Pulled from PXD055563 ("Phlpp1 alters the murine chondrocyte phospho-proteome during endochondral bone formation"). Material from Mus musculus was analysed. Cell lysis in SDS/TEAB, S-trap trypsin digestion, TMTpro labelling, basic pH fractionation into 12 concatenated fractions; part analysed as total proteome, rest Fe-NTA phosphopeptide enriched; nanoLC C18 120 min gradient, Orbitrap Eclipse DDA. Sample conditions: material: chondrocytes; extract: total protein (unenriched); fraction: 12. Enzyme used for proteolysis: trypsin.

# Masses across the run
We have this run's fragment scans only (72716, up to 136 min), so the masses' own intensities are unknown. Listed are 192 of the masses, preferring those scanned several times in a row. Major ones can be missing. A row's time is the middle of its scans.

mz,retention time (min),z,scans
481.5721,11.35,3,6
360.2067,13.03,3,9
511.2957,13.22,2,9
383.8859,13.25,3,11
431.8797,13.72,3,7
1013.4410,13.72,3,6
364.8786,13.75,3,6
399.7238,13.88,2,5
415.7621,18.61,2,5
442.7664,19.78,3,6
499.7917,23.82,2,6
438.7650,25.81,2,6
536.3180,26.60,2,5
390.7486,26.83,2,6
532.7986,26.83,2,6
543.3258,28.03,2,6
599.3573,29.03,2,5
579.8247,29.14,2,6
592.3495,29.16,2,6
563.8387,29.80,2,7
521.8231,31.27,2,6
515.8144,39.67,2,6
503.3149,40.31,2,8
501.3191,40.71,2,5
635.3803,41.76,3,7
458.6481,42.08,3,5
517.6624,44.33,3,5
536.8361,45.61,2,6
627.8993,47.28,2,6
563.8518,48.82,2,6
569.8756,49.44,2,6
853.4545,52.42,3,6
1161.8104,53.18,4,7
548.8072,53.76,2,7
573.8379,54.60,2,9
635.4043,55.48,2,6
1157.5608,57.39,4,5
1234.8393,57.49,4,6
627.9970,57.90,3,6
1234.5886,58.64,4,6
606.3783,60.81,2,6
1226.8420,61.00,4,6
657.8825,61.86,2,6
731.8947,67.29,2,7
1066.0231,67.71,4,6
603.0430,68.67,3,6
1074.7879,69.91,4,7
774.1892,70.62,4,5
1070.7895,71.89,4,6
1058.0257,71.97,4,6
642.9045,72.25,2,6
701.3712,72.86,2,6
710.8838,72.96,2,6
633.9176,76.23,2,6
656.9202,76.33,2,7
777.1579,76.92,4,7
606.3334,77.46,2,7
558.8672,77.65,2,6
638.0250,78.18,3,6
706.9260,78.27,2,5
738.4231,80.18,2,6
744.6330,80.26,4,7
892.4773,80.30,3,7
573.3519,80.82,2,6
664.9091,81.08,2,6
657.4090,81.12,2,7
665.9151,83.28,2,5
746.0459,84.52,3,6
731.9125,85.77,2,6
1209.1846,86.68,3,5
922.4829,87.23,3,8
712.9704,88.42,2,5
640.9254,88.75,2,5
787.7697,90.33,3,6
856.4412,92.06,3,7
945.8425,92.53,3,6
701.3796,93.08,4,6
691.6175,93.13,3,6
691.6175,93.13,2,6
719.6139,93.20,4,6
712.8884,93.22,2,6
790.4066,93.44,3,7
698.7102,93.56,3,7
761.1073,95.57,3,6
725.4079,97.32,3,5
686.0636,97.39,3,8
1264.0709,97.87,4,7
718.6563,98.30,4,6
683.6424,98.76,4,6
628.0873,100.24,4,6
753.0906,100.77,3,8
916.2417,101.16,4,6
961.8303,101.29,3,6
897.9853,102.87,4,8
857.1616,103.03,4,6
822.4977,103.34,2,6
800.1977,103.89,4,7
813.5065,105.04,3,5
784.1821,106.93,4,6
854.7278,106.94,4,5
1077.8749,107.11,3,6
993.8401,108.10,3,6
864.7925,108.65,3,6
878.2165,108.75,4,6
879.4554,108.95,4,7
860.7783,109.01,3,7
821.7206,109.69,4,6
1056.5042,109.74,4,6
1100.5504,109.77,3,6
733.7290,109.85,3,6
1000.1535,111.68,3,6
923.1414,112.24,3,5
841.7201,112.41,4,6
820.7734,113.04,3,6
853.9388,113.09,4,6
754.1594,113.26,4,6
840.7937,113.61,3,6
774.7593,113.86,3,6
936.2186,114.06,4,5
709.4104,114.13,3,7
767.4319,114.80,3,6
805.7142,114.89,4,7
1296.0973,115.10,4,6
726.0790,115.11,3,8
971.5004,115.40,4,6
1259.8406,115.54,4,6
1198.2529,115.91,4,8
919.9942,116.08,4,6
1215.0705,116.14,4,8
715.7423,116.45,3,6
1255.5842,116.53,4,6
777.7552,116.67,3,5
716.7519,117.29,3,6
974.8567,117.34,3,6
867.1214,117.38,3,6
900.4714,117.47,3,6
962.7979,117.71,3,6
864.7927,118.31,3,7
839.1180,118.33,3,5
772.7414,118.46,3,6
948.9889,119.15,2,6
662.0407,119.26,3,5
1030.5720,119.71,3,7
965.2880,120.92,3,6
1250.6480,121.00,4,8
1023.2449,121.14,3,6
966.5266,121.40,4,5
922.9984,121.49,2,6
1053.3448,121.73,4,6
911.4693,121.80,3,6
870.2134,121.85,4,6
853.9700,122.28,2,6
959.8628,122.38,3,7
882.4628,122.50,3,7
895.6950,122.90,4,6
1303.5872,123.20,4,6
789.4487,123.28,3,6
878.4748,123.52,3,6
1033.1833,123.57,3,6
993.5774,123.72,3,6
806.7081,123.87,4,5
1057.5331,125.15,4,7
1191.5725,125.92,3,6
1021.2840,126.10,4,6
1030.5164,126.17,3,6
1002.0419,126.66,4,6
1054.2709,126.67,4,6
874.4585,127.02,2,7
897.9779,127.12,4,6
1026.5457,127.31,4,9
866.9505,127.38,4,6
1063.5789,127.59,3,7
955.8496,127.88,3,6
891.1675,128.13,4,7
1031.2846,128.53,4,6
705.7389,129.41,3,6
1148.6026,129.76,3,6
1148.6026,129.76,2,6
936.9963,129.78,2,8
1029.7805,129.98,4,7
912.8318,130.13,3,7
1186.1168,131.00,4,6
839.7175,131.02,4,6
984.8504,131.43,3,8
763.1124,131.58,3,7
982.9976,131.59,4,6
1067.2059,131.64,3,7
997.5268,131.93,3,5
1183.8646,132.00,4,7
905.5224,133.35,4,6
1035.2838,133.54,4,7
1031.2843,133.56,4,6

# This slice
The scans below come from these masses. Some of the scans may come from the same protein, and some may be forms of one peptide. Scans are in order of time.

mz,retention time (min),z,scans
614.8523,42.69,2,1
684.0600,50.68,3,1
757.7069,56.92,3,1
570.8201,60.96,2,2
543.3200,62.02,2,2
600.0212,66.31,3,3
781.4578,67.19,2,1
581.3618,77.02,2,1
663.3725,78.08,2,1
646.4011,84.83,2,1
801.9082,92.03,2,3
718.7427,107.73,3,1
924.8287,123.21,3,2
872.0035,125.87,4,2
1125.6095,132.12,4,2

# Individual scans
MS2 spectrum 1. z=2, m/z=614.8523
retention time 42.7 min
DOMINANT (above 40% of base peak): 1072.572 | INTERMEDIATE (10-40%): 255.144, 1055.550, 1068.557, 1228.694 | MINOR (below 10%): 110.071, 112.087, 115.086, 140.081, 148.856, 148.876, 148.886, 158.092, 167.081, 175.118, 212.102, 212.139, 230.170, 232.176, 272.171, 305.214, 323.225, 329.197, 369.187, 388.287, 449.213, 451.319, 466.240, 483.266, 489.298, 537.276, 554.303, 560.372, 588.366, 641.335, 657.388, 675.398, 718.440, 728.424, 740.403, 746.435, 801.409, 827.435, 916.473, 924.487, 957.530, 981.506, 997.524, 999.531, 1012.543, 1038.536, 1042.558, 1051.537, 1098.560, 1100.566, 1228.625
Peptide: [TMTpro]-PSVSAPNPR
Probability: 99%
Protein: Valine--tRNA ligase (Vars1, Q9Z1Q9)
Interpreted peaks: 1228.694 = prec | 255.144 = y(2)-NH3 | 272.171 = y(2) | 483.266 = y(4) | 746.435 = b(5) | 675.398 = b(4) | 305.214 = intact tag | 466.240 = y(4)-NH3 | 369.187 = y(3)-NH3 | 641.335 = y(6) | 175.118 = y(1) | 489.298 = b(2) | 554.303 = y(5) | 588.366 = b(3) | 657.388 = b(4)-H2O | 957.530 = b(7) | 827.435 = y(8) | 728.424 = b(5)-H2O | 560.372 = a(3) | 718.440 = a(5) | 158.092 = y(1)-NH3 | 537.276 = y(5)-NH3 | 740.403 = y(7) | 112.087 = imm R-NH3

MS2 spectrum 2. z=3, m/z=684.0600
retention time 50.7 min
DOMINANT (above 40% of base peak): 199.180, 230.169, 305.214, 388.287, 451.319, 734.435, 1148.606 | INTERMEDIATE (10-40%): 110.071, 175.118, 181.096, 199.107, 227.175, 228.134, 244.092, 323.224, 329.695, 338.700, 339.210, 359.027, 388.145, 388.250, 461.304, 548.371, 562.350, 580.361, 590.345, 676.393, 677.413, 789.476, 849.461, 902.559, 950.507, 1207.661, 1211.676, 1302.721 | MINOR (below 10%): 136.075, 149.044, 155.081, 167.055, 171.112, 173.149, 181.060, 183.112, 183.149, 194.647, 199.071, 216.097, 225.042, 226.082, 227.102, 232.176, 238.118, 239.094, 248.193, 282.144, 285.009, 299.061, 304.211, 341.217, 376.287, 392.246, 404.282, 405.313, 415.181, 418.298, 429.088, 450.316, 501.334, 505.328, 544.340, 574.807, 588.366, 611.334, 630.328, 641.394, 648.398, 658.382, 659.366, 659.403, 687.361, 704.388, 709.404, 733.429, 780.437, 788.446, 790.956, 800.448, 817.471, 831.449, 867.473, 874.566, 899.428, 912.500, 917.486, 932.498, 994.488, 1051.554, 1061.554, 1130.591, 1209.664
Peptide: ILNEK[TMTpro]PTTDGPEK[TMTpro]
Probability: 99%
Protein: STE20-like serine/threonine-protein kinase (Slk, O54988)
Interpreted peaks: 305.214 = intact tag | 451.319 = y(1) | 734.435 = y(4) | 199.180 = a(2) | 1148.606 = y(8) | 562.350 = y(2)-H2O | 676.393 = int. NEK[TMTpro] | 677.413 = y(3) | 580.361 = y(2) | 227.175 = b(2) | 849.461 = y(5) | 789.476 = int. LNEK[TMTpro] | 902.559 = b(5) | 339.210 = y(3) 2+ | 950.507 = y(6) | 415.181 = int. PTTD | 341.217 = b(3) | 658.382 = int. NEK[TMTpro]-H2O | 1051.554 = y(7) | 1130.591 = y(8)-H2O | 659.403 = y(3)-H2O | 874.566 = a(5) | 932.498 = y(6)-H2O | 831.449 = y(5)-H2O | 574.807 = y(8) 2+ | 790.956 = y(9) 2+ | 912.500 = y(11) 2+

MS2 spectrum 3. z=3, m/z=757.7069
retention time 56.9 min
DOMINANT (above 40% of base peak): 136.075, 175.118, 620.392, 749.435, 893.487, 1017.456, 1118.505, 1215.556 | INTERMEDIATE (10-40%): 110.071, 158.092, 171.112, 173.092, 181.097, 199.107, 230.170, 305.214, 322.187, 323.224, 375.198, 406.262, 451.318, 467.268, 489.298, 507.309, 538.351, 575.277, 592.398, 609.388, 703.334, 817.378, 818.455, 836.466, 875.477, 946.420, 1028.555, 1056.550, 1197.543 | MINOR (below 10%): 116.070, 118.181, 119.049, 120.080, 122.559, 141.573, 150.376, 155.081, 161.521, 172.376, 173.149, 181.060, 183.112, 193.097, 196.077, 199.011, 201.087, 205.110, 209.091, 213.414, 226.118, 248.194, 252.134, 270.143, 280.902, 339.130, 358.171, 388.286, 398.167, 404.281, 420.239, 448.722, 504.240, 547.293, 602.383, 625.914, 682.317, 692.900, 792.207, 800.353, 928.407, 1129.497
Peptide: [TMTpro]-TTLESGYPTAENQAEAER
Probability: 99%
Protein: mRNA export factor GLE1 (Gle1, Q8R322)
Interpreted peaks: 136.075 = imm Y | 1215.556 = y(11) | 893.487 = b(6) | 175.118 = y(1) | 620.392 = b(3) | 1017.456 = y(9) | 749.435 = b(4) | 1118.505 = y(10) | 305.214 = intact tag | 507.309 = b(2) | 817.378 = y(7) | 1197.543 = y(11)-H2O | 946.420 = y(8) | 836.466 = b(5) | 1056.550 = b(7) | 406.262 = b(1) | 181.097 = int. PT-H2O | 575.277 = y(5) | 1028.555 = a(7) | 592.398 = a(3) | 875.477 = b(6)-H2O | 171.112 = int. PT-CO | 375.198 = y(3) | 199.107 = int. PT | 489.298 = b(2)-H2O | 703.334 = y(6) | 818.455 = b(5)-H2O | 173.092 = int. TA | 158.092 = y(1)-NH3 | 928.407 = y(8)-H2O | 358.171 = y(3)-NH3 | 155.081 = int. TA-H2O | 252.134 = int. PTA-H2O | 800.353 = y(7)-NH3 | 504.240 = y(4) | 270.143 = int. PTA | 602.383 = b(3)-H2O | 201.087 = int. AE

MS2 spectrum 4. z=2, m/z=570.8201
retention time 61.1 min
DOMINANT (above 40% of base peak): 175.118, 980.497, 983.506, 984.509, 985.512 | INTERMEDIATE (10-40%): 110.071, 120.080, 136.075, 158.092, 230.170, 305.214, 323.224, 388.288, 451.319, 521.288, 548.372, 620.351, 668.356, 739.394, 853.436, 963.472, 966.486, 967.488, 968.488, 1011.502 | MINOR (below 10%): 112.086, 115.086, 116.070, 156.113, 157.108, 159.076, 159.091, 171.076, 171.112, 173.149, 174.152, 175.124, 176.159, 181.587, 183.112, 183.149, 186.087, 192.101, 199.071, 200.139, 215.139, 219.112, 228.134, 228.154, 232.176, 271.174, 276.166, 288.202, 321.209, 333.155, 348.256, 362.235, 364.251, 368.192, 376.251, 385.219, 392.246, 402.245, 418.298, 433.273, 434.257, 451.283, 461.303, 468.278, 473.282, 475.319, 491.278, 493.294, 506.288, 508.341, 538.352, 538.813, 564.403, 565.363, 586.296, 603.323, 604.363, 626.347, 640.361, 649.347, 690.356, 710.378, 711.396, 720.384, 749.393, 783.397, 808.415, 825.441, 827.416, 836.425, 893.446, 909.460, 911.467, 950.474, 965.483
Peptide: [TMTpro]-SEFANLR
Probability: 99%
Protein: Coiled-coil domain-containing protein 90B, mitochondrial (Ccdc90b, Q8C3X2)
Interpreted peaks: 175.118 = y(1) | 305.214 = intact tag | 620.351 = y(5) | 668.356 = b(3) | 853.436 = b(5) | 521.288 = b(2) | 739.394 = b(4) | 120.080 = imm F | 158.092 = y(1)-NH3 | 288.202 = y(2) | 271.174 = y(2)-NH3 | 392.246 = b(1) | 385.219 = y(3)-NH3 | 749.393 = y(6) | 402.245 = y(3) | 640.361 = a(3) | 603.323 = y(5)-NH3 | 473.282 = y(4) | 333.155 = int. FAN | 825.441 = a(5) | 711.396 = a(4) | 364.251 = a(1) | 112.086 = imm R-NH3 | 493.294 = a(2) | 157.108 = y(1)-H2O

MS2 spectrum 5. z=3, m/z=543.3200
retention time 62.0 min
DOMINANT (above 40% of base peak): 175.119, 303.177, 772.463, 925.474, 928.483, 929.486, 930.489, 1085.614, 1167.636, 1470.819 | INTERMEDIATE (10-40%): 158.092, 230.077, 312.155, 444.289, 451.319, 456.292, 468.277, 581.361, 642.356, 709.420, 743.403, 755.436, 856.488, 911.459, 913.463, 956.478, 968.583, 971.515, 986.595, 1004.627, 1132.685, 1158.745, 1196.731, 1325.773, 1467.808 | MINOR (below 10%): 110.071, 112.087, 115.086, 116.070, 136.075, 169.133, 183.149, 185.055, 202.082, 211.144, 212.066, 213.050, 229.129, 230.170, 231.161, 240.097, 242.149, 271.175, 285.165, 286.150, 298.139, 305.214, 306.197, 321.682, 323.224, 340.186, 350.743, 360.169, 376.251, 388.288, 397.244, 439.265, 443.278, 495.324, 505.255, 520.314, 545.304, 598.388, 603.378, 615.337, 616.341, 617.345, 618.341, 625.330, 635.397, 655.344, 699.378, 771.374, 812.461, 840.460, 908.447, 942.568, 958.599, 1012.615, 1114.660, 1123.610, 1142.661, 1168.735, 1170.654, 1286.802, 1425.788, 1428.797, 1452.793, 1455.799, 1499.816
Peptide: [TMTpro]-RPVDITPLEQR
Probability: 99%
Protein: Coiled-coil domain-containing protein 90B, mitochondrial (Ccdc90b, Q8C3X2)
Interpreted peaks: 175.119 = y(1) | 1167.636 = y(10) | 772.463 = b(4) | 303.177 = y(2) | 856.488 = y(7) | 642.356 = y(5) | 986.595 = b(6) | 755.436 = b(4)-NH3 | 971.515 = y(8) | 743.403 = y(6) | 158.092 = y(1)-NH3 | 312.155 = int. PVD | 1196.731 = b(8) | 968.583 = b(6)-H2O | 1325.773 = b(9) | 305.214 = intact tag | 958.599 = a(6) | 286.150 = y(2)-NH3 | 112.087 = imm R-NH3 | 1168.735 = a(8) | 625.330 = y(5)-NH3 | 340.186 = int. PLE | 285.165 = y(2)-H2O | 271.175 = b(2)-NH3 2+ | 545.304 = y(4) | 231.161 = b(1) 2+ | 321.682 = y(5) 2+ | 443.278 = b(5) 2+

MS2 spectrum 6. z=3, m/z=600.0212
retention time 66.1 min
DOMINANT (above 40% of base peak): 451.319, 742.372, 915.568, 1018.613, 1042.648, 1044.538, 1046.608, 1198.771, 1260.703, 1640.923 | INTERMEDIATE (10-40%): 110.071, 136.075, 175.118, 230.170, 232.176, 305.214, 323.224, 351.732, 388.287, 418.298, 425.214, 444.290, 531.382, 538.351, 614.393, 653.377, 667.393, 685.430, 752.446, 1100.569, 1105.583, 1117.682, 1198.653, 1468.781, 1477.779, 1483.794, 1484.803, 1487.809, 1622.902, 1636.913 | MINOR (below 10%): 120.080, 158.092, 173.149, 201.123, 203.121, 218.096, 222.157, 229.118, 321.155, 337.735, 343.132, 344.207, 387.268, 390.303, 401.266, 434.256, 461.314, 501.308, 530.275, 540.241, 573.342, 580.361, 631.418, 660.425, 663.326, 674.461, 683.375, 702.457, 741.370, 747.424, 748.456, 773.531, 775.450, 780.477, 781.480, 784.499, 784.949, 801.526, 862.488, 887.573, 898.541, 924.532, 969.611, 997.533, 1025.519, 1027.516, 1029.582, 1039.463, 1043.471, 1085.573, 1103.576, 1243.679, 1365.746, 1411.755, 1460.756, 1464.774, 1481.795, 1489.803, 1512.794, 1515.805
Peptide: [TMTpro]-RGLAVNMVDSK[TMTpro]
Probability: 99%
Protein: ATP-dependent RNA helicase DDX19A (Ddx19a, Q61655)
Interpreted peaks: 915.568 = b(6) | 1018.613 = a(7) | 1260.703 = b(9) | 451.319 = y(1) | 1046.608 = b(7) | 653.377 = y(3) | 538.351 = y(2) | 305.214 = intact tag | 685.430 = b(4)-NH3 | 752.446 = y(4) | 614.393 = b(3)-NH3 | 351.732 = b(4) 2+ | 898.541 = b(6)-NH3 | 702.457 = b(4) | 784.499 = b(5)-NH3 | 997.533 = y(6) | 773.531 = a(5) | 674.461 = a(4) | 801.526 = b(5) | 887.573 = a(6) | 461.314 = b(1) | 1029.582 = b(7)-NH3 | 1243.679 = b(9)-NH3 | 401.266 = b(5) 2+ | 501.308 = b(2)-NH3 | 631.418 = b(3) | 573.342 = b(8) 2+

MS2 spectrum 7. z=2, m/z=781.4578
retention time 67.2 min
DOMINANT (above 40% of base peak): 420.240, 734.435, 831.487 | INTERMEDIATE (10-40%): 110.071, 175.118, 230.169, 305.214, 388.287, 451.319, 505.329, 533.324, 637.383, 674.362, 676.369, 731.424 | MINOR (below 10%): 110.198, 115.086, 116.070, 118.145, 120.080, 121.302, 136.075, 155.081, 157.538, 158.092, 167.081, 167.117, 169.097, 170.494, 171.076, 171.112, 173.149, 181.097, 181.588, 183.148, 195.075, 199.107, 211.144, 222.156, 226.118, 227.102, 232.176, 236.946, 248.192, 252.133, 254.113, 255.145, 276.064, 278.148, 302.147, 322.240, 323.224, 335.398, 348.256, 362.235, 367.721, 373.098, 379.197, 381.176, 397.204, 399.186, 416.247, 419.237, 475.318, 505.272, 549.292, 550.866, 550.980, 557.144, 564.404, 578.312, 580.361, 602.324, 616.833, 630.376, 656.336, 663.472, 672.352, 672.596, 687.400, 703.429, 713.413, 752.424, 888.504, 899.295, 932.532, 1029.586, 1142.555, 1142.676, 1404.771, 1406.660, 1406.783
Peptide: [TMTpro]-DLPTPPGEK[TMTpro]
Probability: 99%
Protein: Valine--tRNA ligase (Vars1, Q9Z1Q9)
Interpreted peaks: 831.487 = y(5) | 420.240 = b(1) | 734.435 = y(4) | 451.319 = y(1) | 533.324 = b(2) | 731.424 = b(4) | 305.214 = intact tag | 637.383 = y(3) | 505.329 = a(2) | 1029.586 = y(7) | 630.376 = b(3) | 703.429 = a(4) | 155.081 = int. PG | 416.247 = y(5) 2+ | 381.176 = int. PPGE | 367.721 = y(4) 2+ | 713.413 = b(4)-H2O | 932.532 = y(6) | 181.097 = int. PT-H2O | 171.112 = int. PT-CO | 1142.676 = y(8) | 580.361 = y(2) | 199.107 = int. PT | 211.144 = int. LP | 252.133 = int. PPG | 183.148 = int. LP-CO

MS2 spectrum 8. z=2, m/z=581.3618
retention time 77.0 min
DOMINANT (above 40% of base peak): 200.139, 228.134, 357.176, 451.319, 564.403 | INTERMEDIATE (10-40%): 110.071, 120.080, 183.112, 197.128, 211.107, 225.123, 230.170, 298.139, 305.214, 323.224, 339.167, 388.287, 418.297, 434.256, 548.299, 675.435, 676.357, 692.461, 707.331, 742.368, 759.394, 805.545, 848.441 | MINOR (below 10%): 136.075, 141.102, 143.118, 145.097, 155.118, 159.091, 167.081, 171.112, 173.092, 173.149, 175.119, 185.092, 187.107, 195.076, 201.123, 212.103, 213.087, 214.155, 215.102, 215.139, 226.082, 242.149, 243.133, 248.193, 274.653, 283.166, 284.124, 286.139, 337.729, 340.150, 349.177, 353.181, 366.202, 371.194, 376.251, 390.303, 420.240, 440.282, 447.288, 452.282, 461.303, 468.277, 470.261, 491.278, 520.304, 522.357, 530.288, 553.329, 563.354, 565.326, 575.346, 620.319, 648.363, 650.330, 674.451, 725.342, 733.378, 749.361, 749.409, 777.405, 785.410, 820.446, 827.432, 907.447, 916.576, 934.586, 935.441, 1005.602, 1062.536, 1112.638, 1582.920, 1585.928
Peptide: NLELQLK[TMTpro]
Probability: 98%
Protein: CAP-Gly domain-containing linker protein 1 (Clip1, Q922J3)
Interpreted peaks: 451.319 = y(1) | 228.134 = b(2) | 564.403 = y(2) | 200.139 = a(2) | 357.176 = b(3) | 305.214 = intact tag | 692.461 = y(3) | 675.435 = y(3)-NH3 | 211.107 = b(2)-NH3 | 805.545 = y(4) | 339.167 = b(3)-H2O | 340.150 = b(3)-NH3 | 674.451 = y(3)-H2O | 934.586 = y(5) | 353.181 = int. ELQ-H2O | 371.194 = int. ELQ | 470.261 = b(4) | 916.576 = y(5)-H2O

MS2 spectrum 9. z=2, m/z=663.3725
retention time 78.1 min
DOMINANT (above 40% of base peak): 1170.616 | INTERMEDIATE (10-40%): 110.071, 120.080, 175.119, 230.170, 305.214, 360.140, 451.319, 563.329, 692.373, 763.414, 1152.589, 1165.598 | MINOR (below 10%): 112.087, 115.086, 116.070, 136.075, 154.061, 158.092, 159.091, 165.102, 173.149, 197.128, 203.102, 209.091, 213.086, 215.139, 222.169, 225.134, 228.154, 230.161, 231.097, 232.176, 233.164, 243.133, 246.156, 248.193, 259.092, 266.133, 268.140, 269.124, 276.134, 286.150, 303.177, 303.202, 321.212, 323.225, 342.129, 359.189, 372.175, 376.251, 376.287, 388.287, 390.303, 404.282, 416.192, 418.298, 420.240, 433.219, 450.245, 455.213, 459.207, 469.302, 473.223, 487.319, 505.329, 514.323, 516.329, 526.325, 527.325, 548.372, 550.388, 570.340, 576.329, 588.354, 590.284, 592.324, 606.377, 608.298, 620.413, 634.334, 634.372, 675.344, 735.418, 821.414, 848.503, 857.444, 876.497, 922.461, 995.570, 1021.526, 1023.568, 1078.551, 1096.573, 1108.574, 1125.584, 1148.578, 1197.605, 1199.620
Peptide: [TMTpro]-VTEELFQR
Probability: 99%
Protein: Valine--tRNA ligase (Vars1, Q9Z1Q9)
Interpreted peaks: 175.119 = y(1) | 763.414 = b(4) | 563.329 = y(4) | 120.080 = imm F | 305.214 = intact tag | 692.373 = y(5) | 360.140 = int. TEE | 404.282 = b(1) | 634.372 = b(3) | 876.497 = b(5) | 922.461 = y(7) | 286.150 = y(2)-NH3 | 158.092 = y(1)-NH3 | 376.287 = a(1) | 433.219 = y(3)-NH3 | 450.245 = y(3) | 505.329 = b(2) | 303.177 = y(2) | 473.223 = int. TEEL | 112.087 = imm R-NH3 | 735.418 = a(4) | 821.414 = y(6) | 342.129 = int. TEE-H2O | 848.503 = a(5) | 487.319 = b(2)-H2O | 372.175 = int. EEL | 675.344 = y(5)-NH3 | 995.570 = a(6) | 606.377 = a(3) | 1023.568 = b(6)

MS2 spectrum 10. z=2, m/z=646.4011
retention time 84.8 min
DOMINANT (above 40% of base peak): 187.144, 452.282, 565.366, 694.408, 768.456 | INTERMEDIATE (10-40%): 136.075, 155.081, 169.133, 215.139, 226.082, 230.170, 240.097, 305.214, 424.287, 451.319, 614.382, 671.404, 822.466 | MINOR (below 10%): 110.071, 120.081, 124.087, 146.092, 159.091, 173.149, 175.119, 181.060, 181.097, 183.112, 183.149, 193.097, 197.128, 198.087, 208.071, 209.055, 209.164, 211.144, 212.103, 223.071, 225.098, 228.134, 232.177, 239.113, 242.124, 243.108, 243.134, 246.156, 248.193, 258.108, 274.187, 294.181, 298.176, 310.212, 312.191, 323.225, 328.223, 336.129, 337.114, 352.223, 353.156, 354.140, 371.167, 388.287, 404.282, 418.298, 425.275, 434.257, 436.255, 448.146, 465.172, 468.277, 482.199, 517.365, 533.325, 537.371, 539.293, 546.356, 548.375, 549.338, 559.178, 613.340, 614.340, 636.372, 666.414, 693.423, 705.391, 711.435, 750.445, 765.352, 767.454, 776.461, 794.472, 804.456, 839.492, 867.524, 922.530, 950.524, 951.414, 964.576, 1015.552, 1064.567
Peptide: TLLPVPGYK[TMTpro]
Probability: 99%
Protein: Valine--tRNA ligase (Vars1, Q9Z1Q9)
Interpreted peaks: 768.456 = y(4) | 187.144 = a(2) | 671.404 = y(3) | 215.139 = b(2) | 451.319 = y(1) | 614.382 = y(2) | 305.214 = intact tag | 136.075 = imm Y | 197.128 = b(2)-H2O | 310.212 = b(3)-H2O | 328.223 = b(3) | 964.576 = y(6) | 867.524 = y(5) | 425.275 = b(4) | 294.181 = int. PVP | 750.445 = y(4)-H2O

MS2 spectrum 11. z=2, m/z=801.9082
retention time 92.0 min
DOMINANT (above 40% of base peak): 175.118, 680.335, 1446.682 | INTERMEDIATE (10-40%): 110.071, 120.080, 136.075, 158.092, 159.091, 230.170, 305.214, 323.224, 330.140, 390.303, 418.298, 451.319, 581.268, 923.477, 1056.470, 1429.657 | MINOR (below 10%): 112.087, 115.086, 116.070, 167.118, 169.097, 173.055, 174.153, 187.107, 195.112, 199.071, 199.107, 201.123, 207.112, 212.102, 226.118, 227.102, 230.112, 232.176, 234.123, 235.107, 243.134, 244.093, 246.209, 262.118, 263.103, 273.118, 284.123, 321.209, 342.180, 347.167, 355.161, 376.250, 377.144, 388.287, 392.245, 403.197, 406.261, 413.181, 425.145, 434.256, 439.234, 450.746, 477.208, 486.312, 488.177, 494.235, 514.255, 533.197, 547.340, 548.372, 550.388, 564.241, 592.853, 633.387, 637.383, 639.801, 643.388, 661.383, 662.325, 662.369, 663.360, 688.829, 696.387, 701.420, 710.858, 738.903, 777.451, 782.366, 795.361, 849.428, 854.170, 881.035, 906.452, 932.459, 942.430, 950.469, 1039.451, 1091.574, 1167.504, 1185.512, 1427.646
Peptide: [TMTpro]-IENFDVSFGDR
Probability: 99%
Protein: ATP-binding cassette sub-family F member 3 (Abcf3, Q8K268)
Interpreted peaks: 680.335 = y(6) | 175.118 = y(1) | 305.214 = intact tag | 120.080 = imm F | 418.298 = b(1) | 923.477 = b(5) | 158.092 = y(1)-NH3 | 1056.470 = y(9) | 330.140 = y(3)-NH3 | 390.303 = a(1) | 581.268 = y(5) | 547.340 = b(2) | 661.383 = b(3) | 477.208 = y(4)-NH3 | 494.235 = y(4) | 273.118 = y(2)-NH3 | 1185.512 = y(10) | 112.087 = imm R-NH3 | 795.361 = y(7) | 377.144 = int. NFD | 1039.451 = y(9)-NH3 | 942.430 = y(8) | 1167.504 = y(10)-H2O | 347.167 = y(3) | 1091.574 = b(7)-H2O | 633.387 = a(3) | 564.241 = y(5)-NH3 | 662.325 = y(6)-H2O | 906.452 = b(5)-NH3

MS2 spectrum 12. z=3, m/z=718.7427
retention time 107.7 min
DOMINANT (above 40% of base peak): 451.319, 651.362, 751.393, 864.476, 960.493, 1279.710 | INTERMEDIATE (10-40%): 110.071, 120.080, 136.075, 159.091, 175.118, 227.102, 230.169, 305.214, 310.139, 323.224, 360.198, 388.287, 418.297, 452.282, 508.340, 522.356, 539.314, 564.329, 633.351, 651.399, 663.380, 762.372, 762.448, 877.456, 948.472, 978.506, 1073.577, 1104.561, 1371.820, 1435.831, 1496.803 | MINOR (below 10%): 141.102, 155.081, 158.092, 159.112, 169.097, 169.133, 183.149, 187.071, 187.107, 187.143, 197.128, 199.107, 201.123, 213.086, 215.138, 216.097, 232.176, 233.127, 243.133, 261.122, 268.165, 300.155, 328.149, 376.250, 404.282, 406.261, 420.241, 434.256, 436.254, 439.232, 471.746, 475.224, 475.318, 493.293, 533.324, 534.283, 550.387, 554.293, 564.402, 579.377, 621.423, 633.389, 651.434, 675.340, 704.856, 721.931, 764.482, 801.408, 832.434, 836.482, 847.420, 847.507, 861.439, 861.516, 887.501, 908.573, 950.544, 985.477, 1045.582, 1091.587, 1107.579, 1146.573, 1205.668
Peptide: [TMTpro]-TSASPETLLGEIEAK[TMTpro]
Probability: 99%
Protein: UPF3 regulator of nonsense transcripts homolog A (Yeast) (Upf3a, Q3ULJ3)
Interpreted peaks: 451.319 = y(1) | 651.362 = b(4) | 960.493 = b(7)-H2O | 978.506 = b(7) | 522.356 = y(2) | 651.399 = y(3) | 310.139 = int. PET-H2O | 305.214 = intact tag | 1073.577 = b(8)-H2O | 633.351 = b(4)-H2O | 877.456 = b(6) | 564.329 = b(3) | 1091.587 = b(8) | 764.482 = y(4) | 950.544 = y(6) | 300.155 = int. LGE | 328.149 = int. PET | 633.389 = y(3)-H2O | 406.261 = b(1) | 493.293 = b(2)

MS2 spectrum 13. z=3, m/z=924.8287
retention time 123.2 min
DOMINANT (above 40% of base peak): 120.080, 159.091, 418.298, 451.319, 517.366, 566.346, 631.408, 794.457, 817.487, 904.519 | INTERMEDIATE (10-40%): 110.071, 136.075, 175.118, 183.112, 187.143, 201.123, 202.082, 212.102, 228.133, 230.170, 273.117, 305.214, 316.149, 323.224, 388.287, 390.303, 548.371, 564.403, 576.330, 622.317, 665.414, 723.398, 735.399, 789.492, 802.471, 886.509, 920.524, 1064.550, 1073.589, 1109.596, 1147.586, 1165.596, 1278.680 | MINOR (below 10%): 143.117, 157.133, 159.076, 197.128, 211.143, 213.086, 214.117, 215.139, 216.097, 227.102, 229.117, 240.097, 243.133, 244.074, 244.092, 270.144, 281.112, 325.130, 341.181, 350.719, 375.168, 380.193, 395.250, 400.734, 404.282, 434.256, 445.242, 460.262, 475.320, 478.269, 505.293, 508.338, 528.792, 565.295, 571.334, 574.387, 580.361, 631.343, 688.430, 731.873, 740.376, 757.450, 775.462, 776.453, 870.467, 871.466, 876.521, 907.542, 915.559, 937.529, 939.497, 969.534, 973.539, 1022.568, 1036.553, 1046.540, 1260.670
Peptide: [TMTpro]-LVNWSC[Carbamidomethyl]TLNSAISDIEVDK[TMTpro]
Probability: 99%
Protein: Valine--tRNA ligase (Vars1, Q9Z1Q9)
Interpreted peaks: 631.408 = b(3) | 451.319 = y(1) | 817.487 = b(4) | 904.519 = b(5) | 517.366 = b(2) | 566.346 = y(2) | 418.298 = b(1) | 794.457 = y(4) | 159.091 = imm W | 305.214 = intact tag | 1165.596 = b(7) | 665.414 = y(3) | 1109.596 = y(7) | 1147.586 = b(7)-H2O | 1064.550 = b(6) | 202.082 = int. NS | 789.492 = a(4) | 390.303 = a(1) | 228.133 = int. LN | 1278.680 = b(8) | 201.123 = int. IS | 316.149 = int. ISD | 886.509 = b(5)-H2O | 187.143 = int. TL-CO | 273.117 = int. NSA | 183.112 = int. IS-H2O | 776.453 = y(4)-H2O | 243.133 = int. IE | 159.076 = int. SA | 1022.568 = y(6) | 214.117 = int. VN | 197.128 = int. TL-H2O | 229.117 = int. DI | 215.139 = int. TL | 907.542 = y(5) | 1046.540 = b(6)-H2O | 1036.553 = a(6) | 1260.670 = b(8)-H2O | 375.168 = int. C[Carbamidomethyl]TL | 876.521 = a(5)

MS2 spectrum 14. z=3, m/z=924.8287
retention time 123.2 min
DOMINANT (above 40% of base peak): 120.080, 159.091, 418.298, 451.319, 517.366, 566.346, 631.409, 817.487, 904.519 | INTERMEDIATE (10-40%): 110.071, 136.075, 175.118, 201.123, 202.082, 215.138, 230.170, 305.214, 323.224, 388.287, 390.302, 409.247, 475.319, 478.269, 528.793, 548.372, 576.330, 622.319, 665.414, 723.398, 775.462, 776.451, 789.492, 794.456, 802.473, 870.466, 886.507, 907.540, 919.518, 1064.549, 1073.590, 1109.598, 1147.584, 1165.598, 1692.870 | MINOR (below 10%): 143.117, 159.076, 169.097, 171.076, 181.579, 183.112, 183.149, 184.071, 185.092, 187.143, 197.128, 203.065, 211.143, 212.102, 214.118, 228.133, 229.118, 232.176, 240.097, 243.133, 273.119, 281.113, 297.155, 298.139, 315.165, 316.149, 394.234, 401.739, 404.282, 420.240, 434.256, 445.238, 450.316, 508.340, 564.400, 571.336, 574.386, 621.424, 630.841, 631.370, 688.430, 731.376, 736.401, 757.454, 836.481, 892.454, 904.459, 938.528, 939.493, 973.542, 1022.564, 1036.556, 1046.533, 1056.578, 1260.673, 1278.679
Same precursor as scan 13 and at about the same time. Shared peaks include that scan's b(8), y(1), y(2), y(3), y(4), y(5), y(6) and y(7).
Peptide: [TMTpro]-LVNWSC[Carbamidomethyl]TLNSAISDIEVDK[TMTpro]
Probability: 99%
Protein: Valine--tRNA ligase (Vars1, Q9Z1Q9)
Interpreted peaks: 451.319 = y(1) | 631.409 = b(3) | 418.298 = b(1) | 904.519 = b(5) | 566.346 = y(2) | 517.366 = b(2) | 817.487 = b(4) | 159.091 = imm W | 305.214 = intact tag | 794.456 = y(4) | 665.414 = y(3) | 1165.598 = b(7) | 1064.549 = b(6) | 1147.584 = b(7)-H2O | 1109.598 = y(7) | 789.492 = a(4) | 390.302 = a(1) | 907.540 = y(5) | 202.082 = int. NS | 215.138 = int. TL | 886.507 = b(5)-H2O | 776.451 = y(4)-H2O | 201.123 = int. IS | 1278.679 = b(8) | 1046.533 = b(6)-H2O | 316.149 = int. ISD | 228.133 = int. LN | 183.112 = int. IS-H2O | 187.143 = int. TL-CO | 297.155 = int. LNS-H2O | 273.119 = int. NSA | 298.139 = int. ISD-H2O | 243.133 = int. IE | 1260.673 = b(8)-H2O | 229.118 = int. DI | 197.128 = int. TL-H2O | 1022.564 = y(6) | 214.118 = int. VN | 184.071 = int. NS-H2O | 1036.556 = a(6) | 159.076 = int. SA | 203.065 = int. SD | 315.165 = int. LNS

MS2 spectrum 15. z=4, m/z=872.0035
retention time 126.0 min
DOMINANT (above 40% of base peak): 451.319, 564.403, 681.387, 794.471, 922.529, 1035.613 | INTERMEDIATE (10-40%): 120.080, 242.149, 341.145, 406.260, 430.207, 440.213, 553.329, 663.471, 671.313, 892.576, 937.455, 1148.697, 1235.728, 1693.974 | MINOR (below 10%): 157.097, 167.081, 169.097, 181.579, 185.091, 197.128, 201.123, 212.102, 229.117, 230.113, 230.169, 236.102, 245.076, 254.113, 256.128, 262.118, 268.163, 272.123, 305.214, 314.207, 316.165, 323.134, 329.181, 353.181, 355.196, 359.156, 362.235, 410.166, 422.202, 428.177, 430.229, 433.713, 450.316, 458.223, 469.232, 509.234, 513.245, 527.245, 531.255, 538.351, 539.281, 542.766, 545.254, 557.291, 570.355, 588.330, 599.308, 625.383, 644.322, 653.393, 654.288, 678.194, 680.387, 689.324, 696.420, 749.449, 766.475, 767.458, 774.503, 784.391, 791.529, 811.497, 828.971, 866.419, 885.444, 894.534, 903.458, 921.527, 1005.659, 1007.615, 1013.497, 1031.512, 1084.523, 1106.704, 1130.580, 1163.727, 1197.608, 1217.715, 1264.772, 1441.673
Peptide: [TMTpro]-TFQLQLLSPSSSVVPAFNTGTITQVIK[TMTpro]
Probability: 99%
Protein: AP-1 complex subunit gamma-1 (Ap1g1, P22892)
Interpreted peaks: 681.387 = b(3) | 922.529 = b(5) | 794.471 = b(4) | 564.403 = y(2) | 1035.613 = b(6) | 451.319 = y(1) | 1148.697 = b(7) | 663.471 = y(3) | 892.576 = y(5) | 1235.728 = b(8) | 553.329 = b(2) | 242.149 = int. QL | 430.207 = int. PAFN | 406.260 = b(1) | 1693.974 = y(13) | 120.080 = imm F | 458.223 = int. PSSSV | 791.529 = y(4) | 557.291 = int. PSSSVV | 169.097 = int. PA | 1217.715 = b(8)-H2O | 359.156 = int. SPSS | 254.113 = int. SPS-H2O | 316.165 = int. PAF | 185.091 = int. SP | 272.123 = int. SPS | 1005.659 = y(6) | 305.214 = intact tag | 894.534 = a(5) | 230.113 = int. TQ | 1163.727 = y(8) | 1007.615 = a(6) | 653.393 = a(3) | 197.128 = int. VP | 774.503 = y(4)-NH3 | 531.255 = int. PAFNT | 201.123 = int. LS | 1264.772 = y(9) | 167.081 = int. SP-H2O | 268.163 = int. VPA | 766.475 = a(4) | 329.181 = int. TQV | 157.097 = int. SP-CO | 314.207 = int. LLS | 1106.704 = y(7) | 262.118 = int. FN | 212.102 = int. TQ-H2O

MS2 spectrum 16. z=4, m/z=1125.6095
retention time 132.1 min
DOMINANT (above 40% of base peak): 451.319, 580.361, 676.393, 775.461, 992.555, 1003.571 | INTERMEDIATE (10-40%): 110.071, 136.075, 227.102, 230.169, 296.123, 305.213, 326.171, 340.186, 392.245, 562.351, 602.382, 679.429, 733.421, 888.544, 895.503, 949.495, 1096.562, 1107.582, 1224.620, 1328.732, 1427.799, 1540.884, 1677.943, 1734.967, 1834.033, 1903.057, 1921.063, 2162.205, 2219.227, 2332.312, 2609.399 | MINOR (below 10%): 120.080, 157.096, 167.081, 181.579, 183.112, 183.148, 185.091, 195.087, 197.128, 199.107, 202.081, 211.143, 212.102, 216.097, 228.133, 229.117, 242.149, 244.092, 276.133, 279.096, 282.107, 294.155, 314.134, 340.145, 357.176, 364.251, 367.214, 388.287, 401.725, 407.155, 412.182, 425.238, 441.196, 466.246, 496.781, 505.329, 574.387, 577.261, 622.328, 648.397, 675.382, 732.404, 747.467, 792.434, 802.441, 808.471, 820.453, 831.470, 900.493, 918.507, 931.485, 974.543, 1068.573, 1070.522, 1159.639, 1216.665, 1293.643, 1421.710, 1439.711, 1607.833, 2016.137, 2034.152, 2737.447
Peptide: [TMTpro]-SLGNVIDPLDVIHGVSLQGLYDQLLNSNLDPSEVEK[TMTpro]
Probability: 99%
Protein: Valine--tRNA ligase (Vars1, Q9Z1Q9)
Interpreted peaks: 1003.571 = b(7) | 992.555 = y(6) | 775.461 = b(5) | 676.393 = b(4) | 451.319 = y(1) | 580.361 = y(2) | 392.245 = b(1) | 2219.227 = b(19) | 888.544 = b(6) | 679.429 = y(3) | 1734.967 = b(14) | 326.171 = int. IDP | 1328.732 = b(10) | 1834.033 = b(15) | 1107.582 = y(7) | 305.213 = intact tag | 136.075 = imm Y | 2332.312 = b(20) | 1540.884 = b(12) | 1677.943 = b(13) | 2162.205 = b(18) | 1903.057 = b(16)-H2O | 1921.063 = b(16) | 562.351 = b(3) | 895.503 = y(5) | 1427.799 = b(11) | 1224.620 = y(19)-H2O 2+ | 110.071 = imm H | 296.123 = int. PSE-H2O | 202.081 = int. NS | 244.092 = int. DQ | 2016.137 = b(17)-H2O | 441.196 = int. DPLD | 279.096 = int. YD | 747.467 = a(5) | 808.471 = y(4) | 505.329 = b(2) | 974.543 = y(6)-H2O | 314.134 = int. PSE | 407.155 = int. YDQ | 167.081 = int. PS-H2O | 675.382 = int. PLDVIH | 211.143 = int. PL | 195.087 = int. HG | 496.781 = y(6) 2+ | 2034.152 = b(17) | 648.397 = a(4) | 364.251 = a(1) | 425.238 = int. VIDP | 294.155 = int. HGV | 242.149 = int. LQ | 216.097 = int. DQ-CO | 228.133 = int. LN | 229.117 = int. ID | 185.091 = int. PS | 183.148 = int. PL-CO | 357.176 = int. DQL | 157.096 = int. GV

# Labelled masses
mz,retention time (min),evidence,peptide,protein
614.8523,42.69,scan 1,[TMTpro]-PSVSAPNPR,Vars1
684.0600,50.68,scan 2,ILNEK[TMTpro]PTTDGPEK[TMTpro],Slk
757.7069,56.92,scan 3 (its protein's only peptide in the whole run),[TMTpro]-TTLESGYPTAENQAEAER,Gle1 (rests on one peptide)
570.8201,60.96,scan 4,[TMTpro]-SEFANLR,Ccdc90b
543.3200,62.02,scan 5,[TMTpro]-RPVDITPLEQR,Ccdc90b
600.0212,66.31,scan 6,[TMTpro]-RGLAVNMVDSK[TMTpro],Ddx19a
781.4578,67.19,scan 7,[TMTpro]-DLPTPPGEK[TMTpro],Vars1
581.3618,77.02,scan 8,NLELQLK[TMTpro],Clip1
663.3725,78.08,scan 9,[TMTpro]-VTEELFQR,Vars1
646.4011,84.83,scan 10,TLLPVPGYK[TMTpro],Vars1
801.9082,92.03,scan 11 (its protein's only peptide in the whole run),[TMTpro]-IENFDVSFGDR,Abcf3 (rests on one peptide)
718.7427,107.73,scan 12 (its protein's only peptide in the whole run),[TMTpro]-TSASPETLLGEIEAK[TMTpro],Upf3a (rests on one peptide)
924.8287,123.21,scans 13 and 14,[TMTpro]-LVNWSC[Carbamidomethyl]TLNSAISDIEVDK[TMTpro],Vars1
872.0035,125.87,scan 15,[TMTpro]-TFQLQLLSPSSSVVPAFNTGTITQVIK[TMTpro],Ap1g1
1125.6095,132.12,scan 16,[TMTpro]-SLGNVIDPLDVIHGVSLQGLYDQLLNSNLDPSEVEK[TMTpro],Vars1

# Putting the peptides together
- Scans 1, 7, 9, 10, 13, 14 and 16: 6 peptides of Valine--tRNA ligase (Vars1, Q9Z1Q9). These scans cover residues 280-288, 325-333, 473-491, 498-506, 865-900 and 1066-1073 of its 1263 residues.
- Scans 4 and 5: 2 peptides of Coiled-coil domain-containing protein 90B, mitochondrial (Ccdc90b, Q8C3X2). These scans cover residues 47-57 and 132-138 of its 256 residues.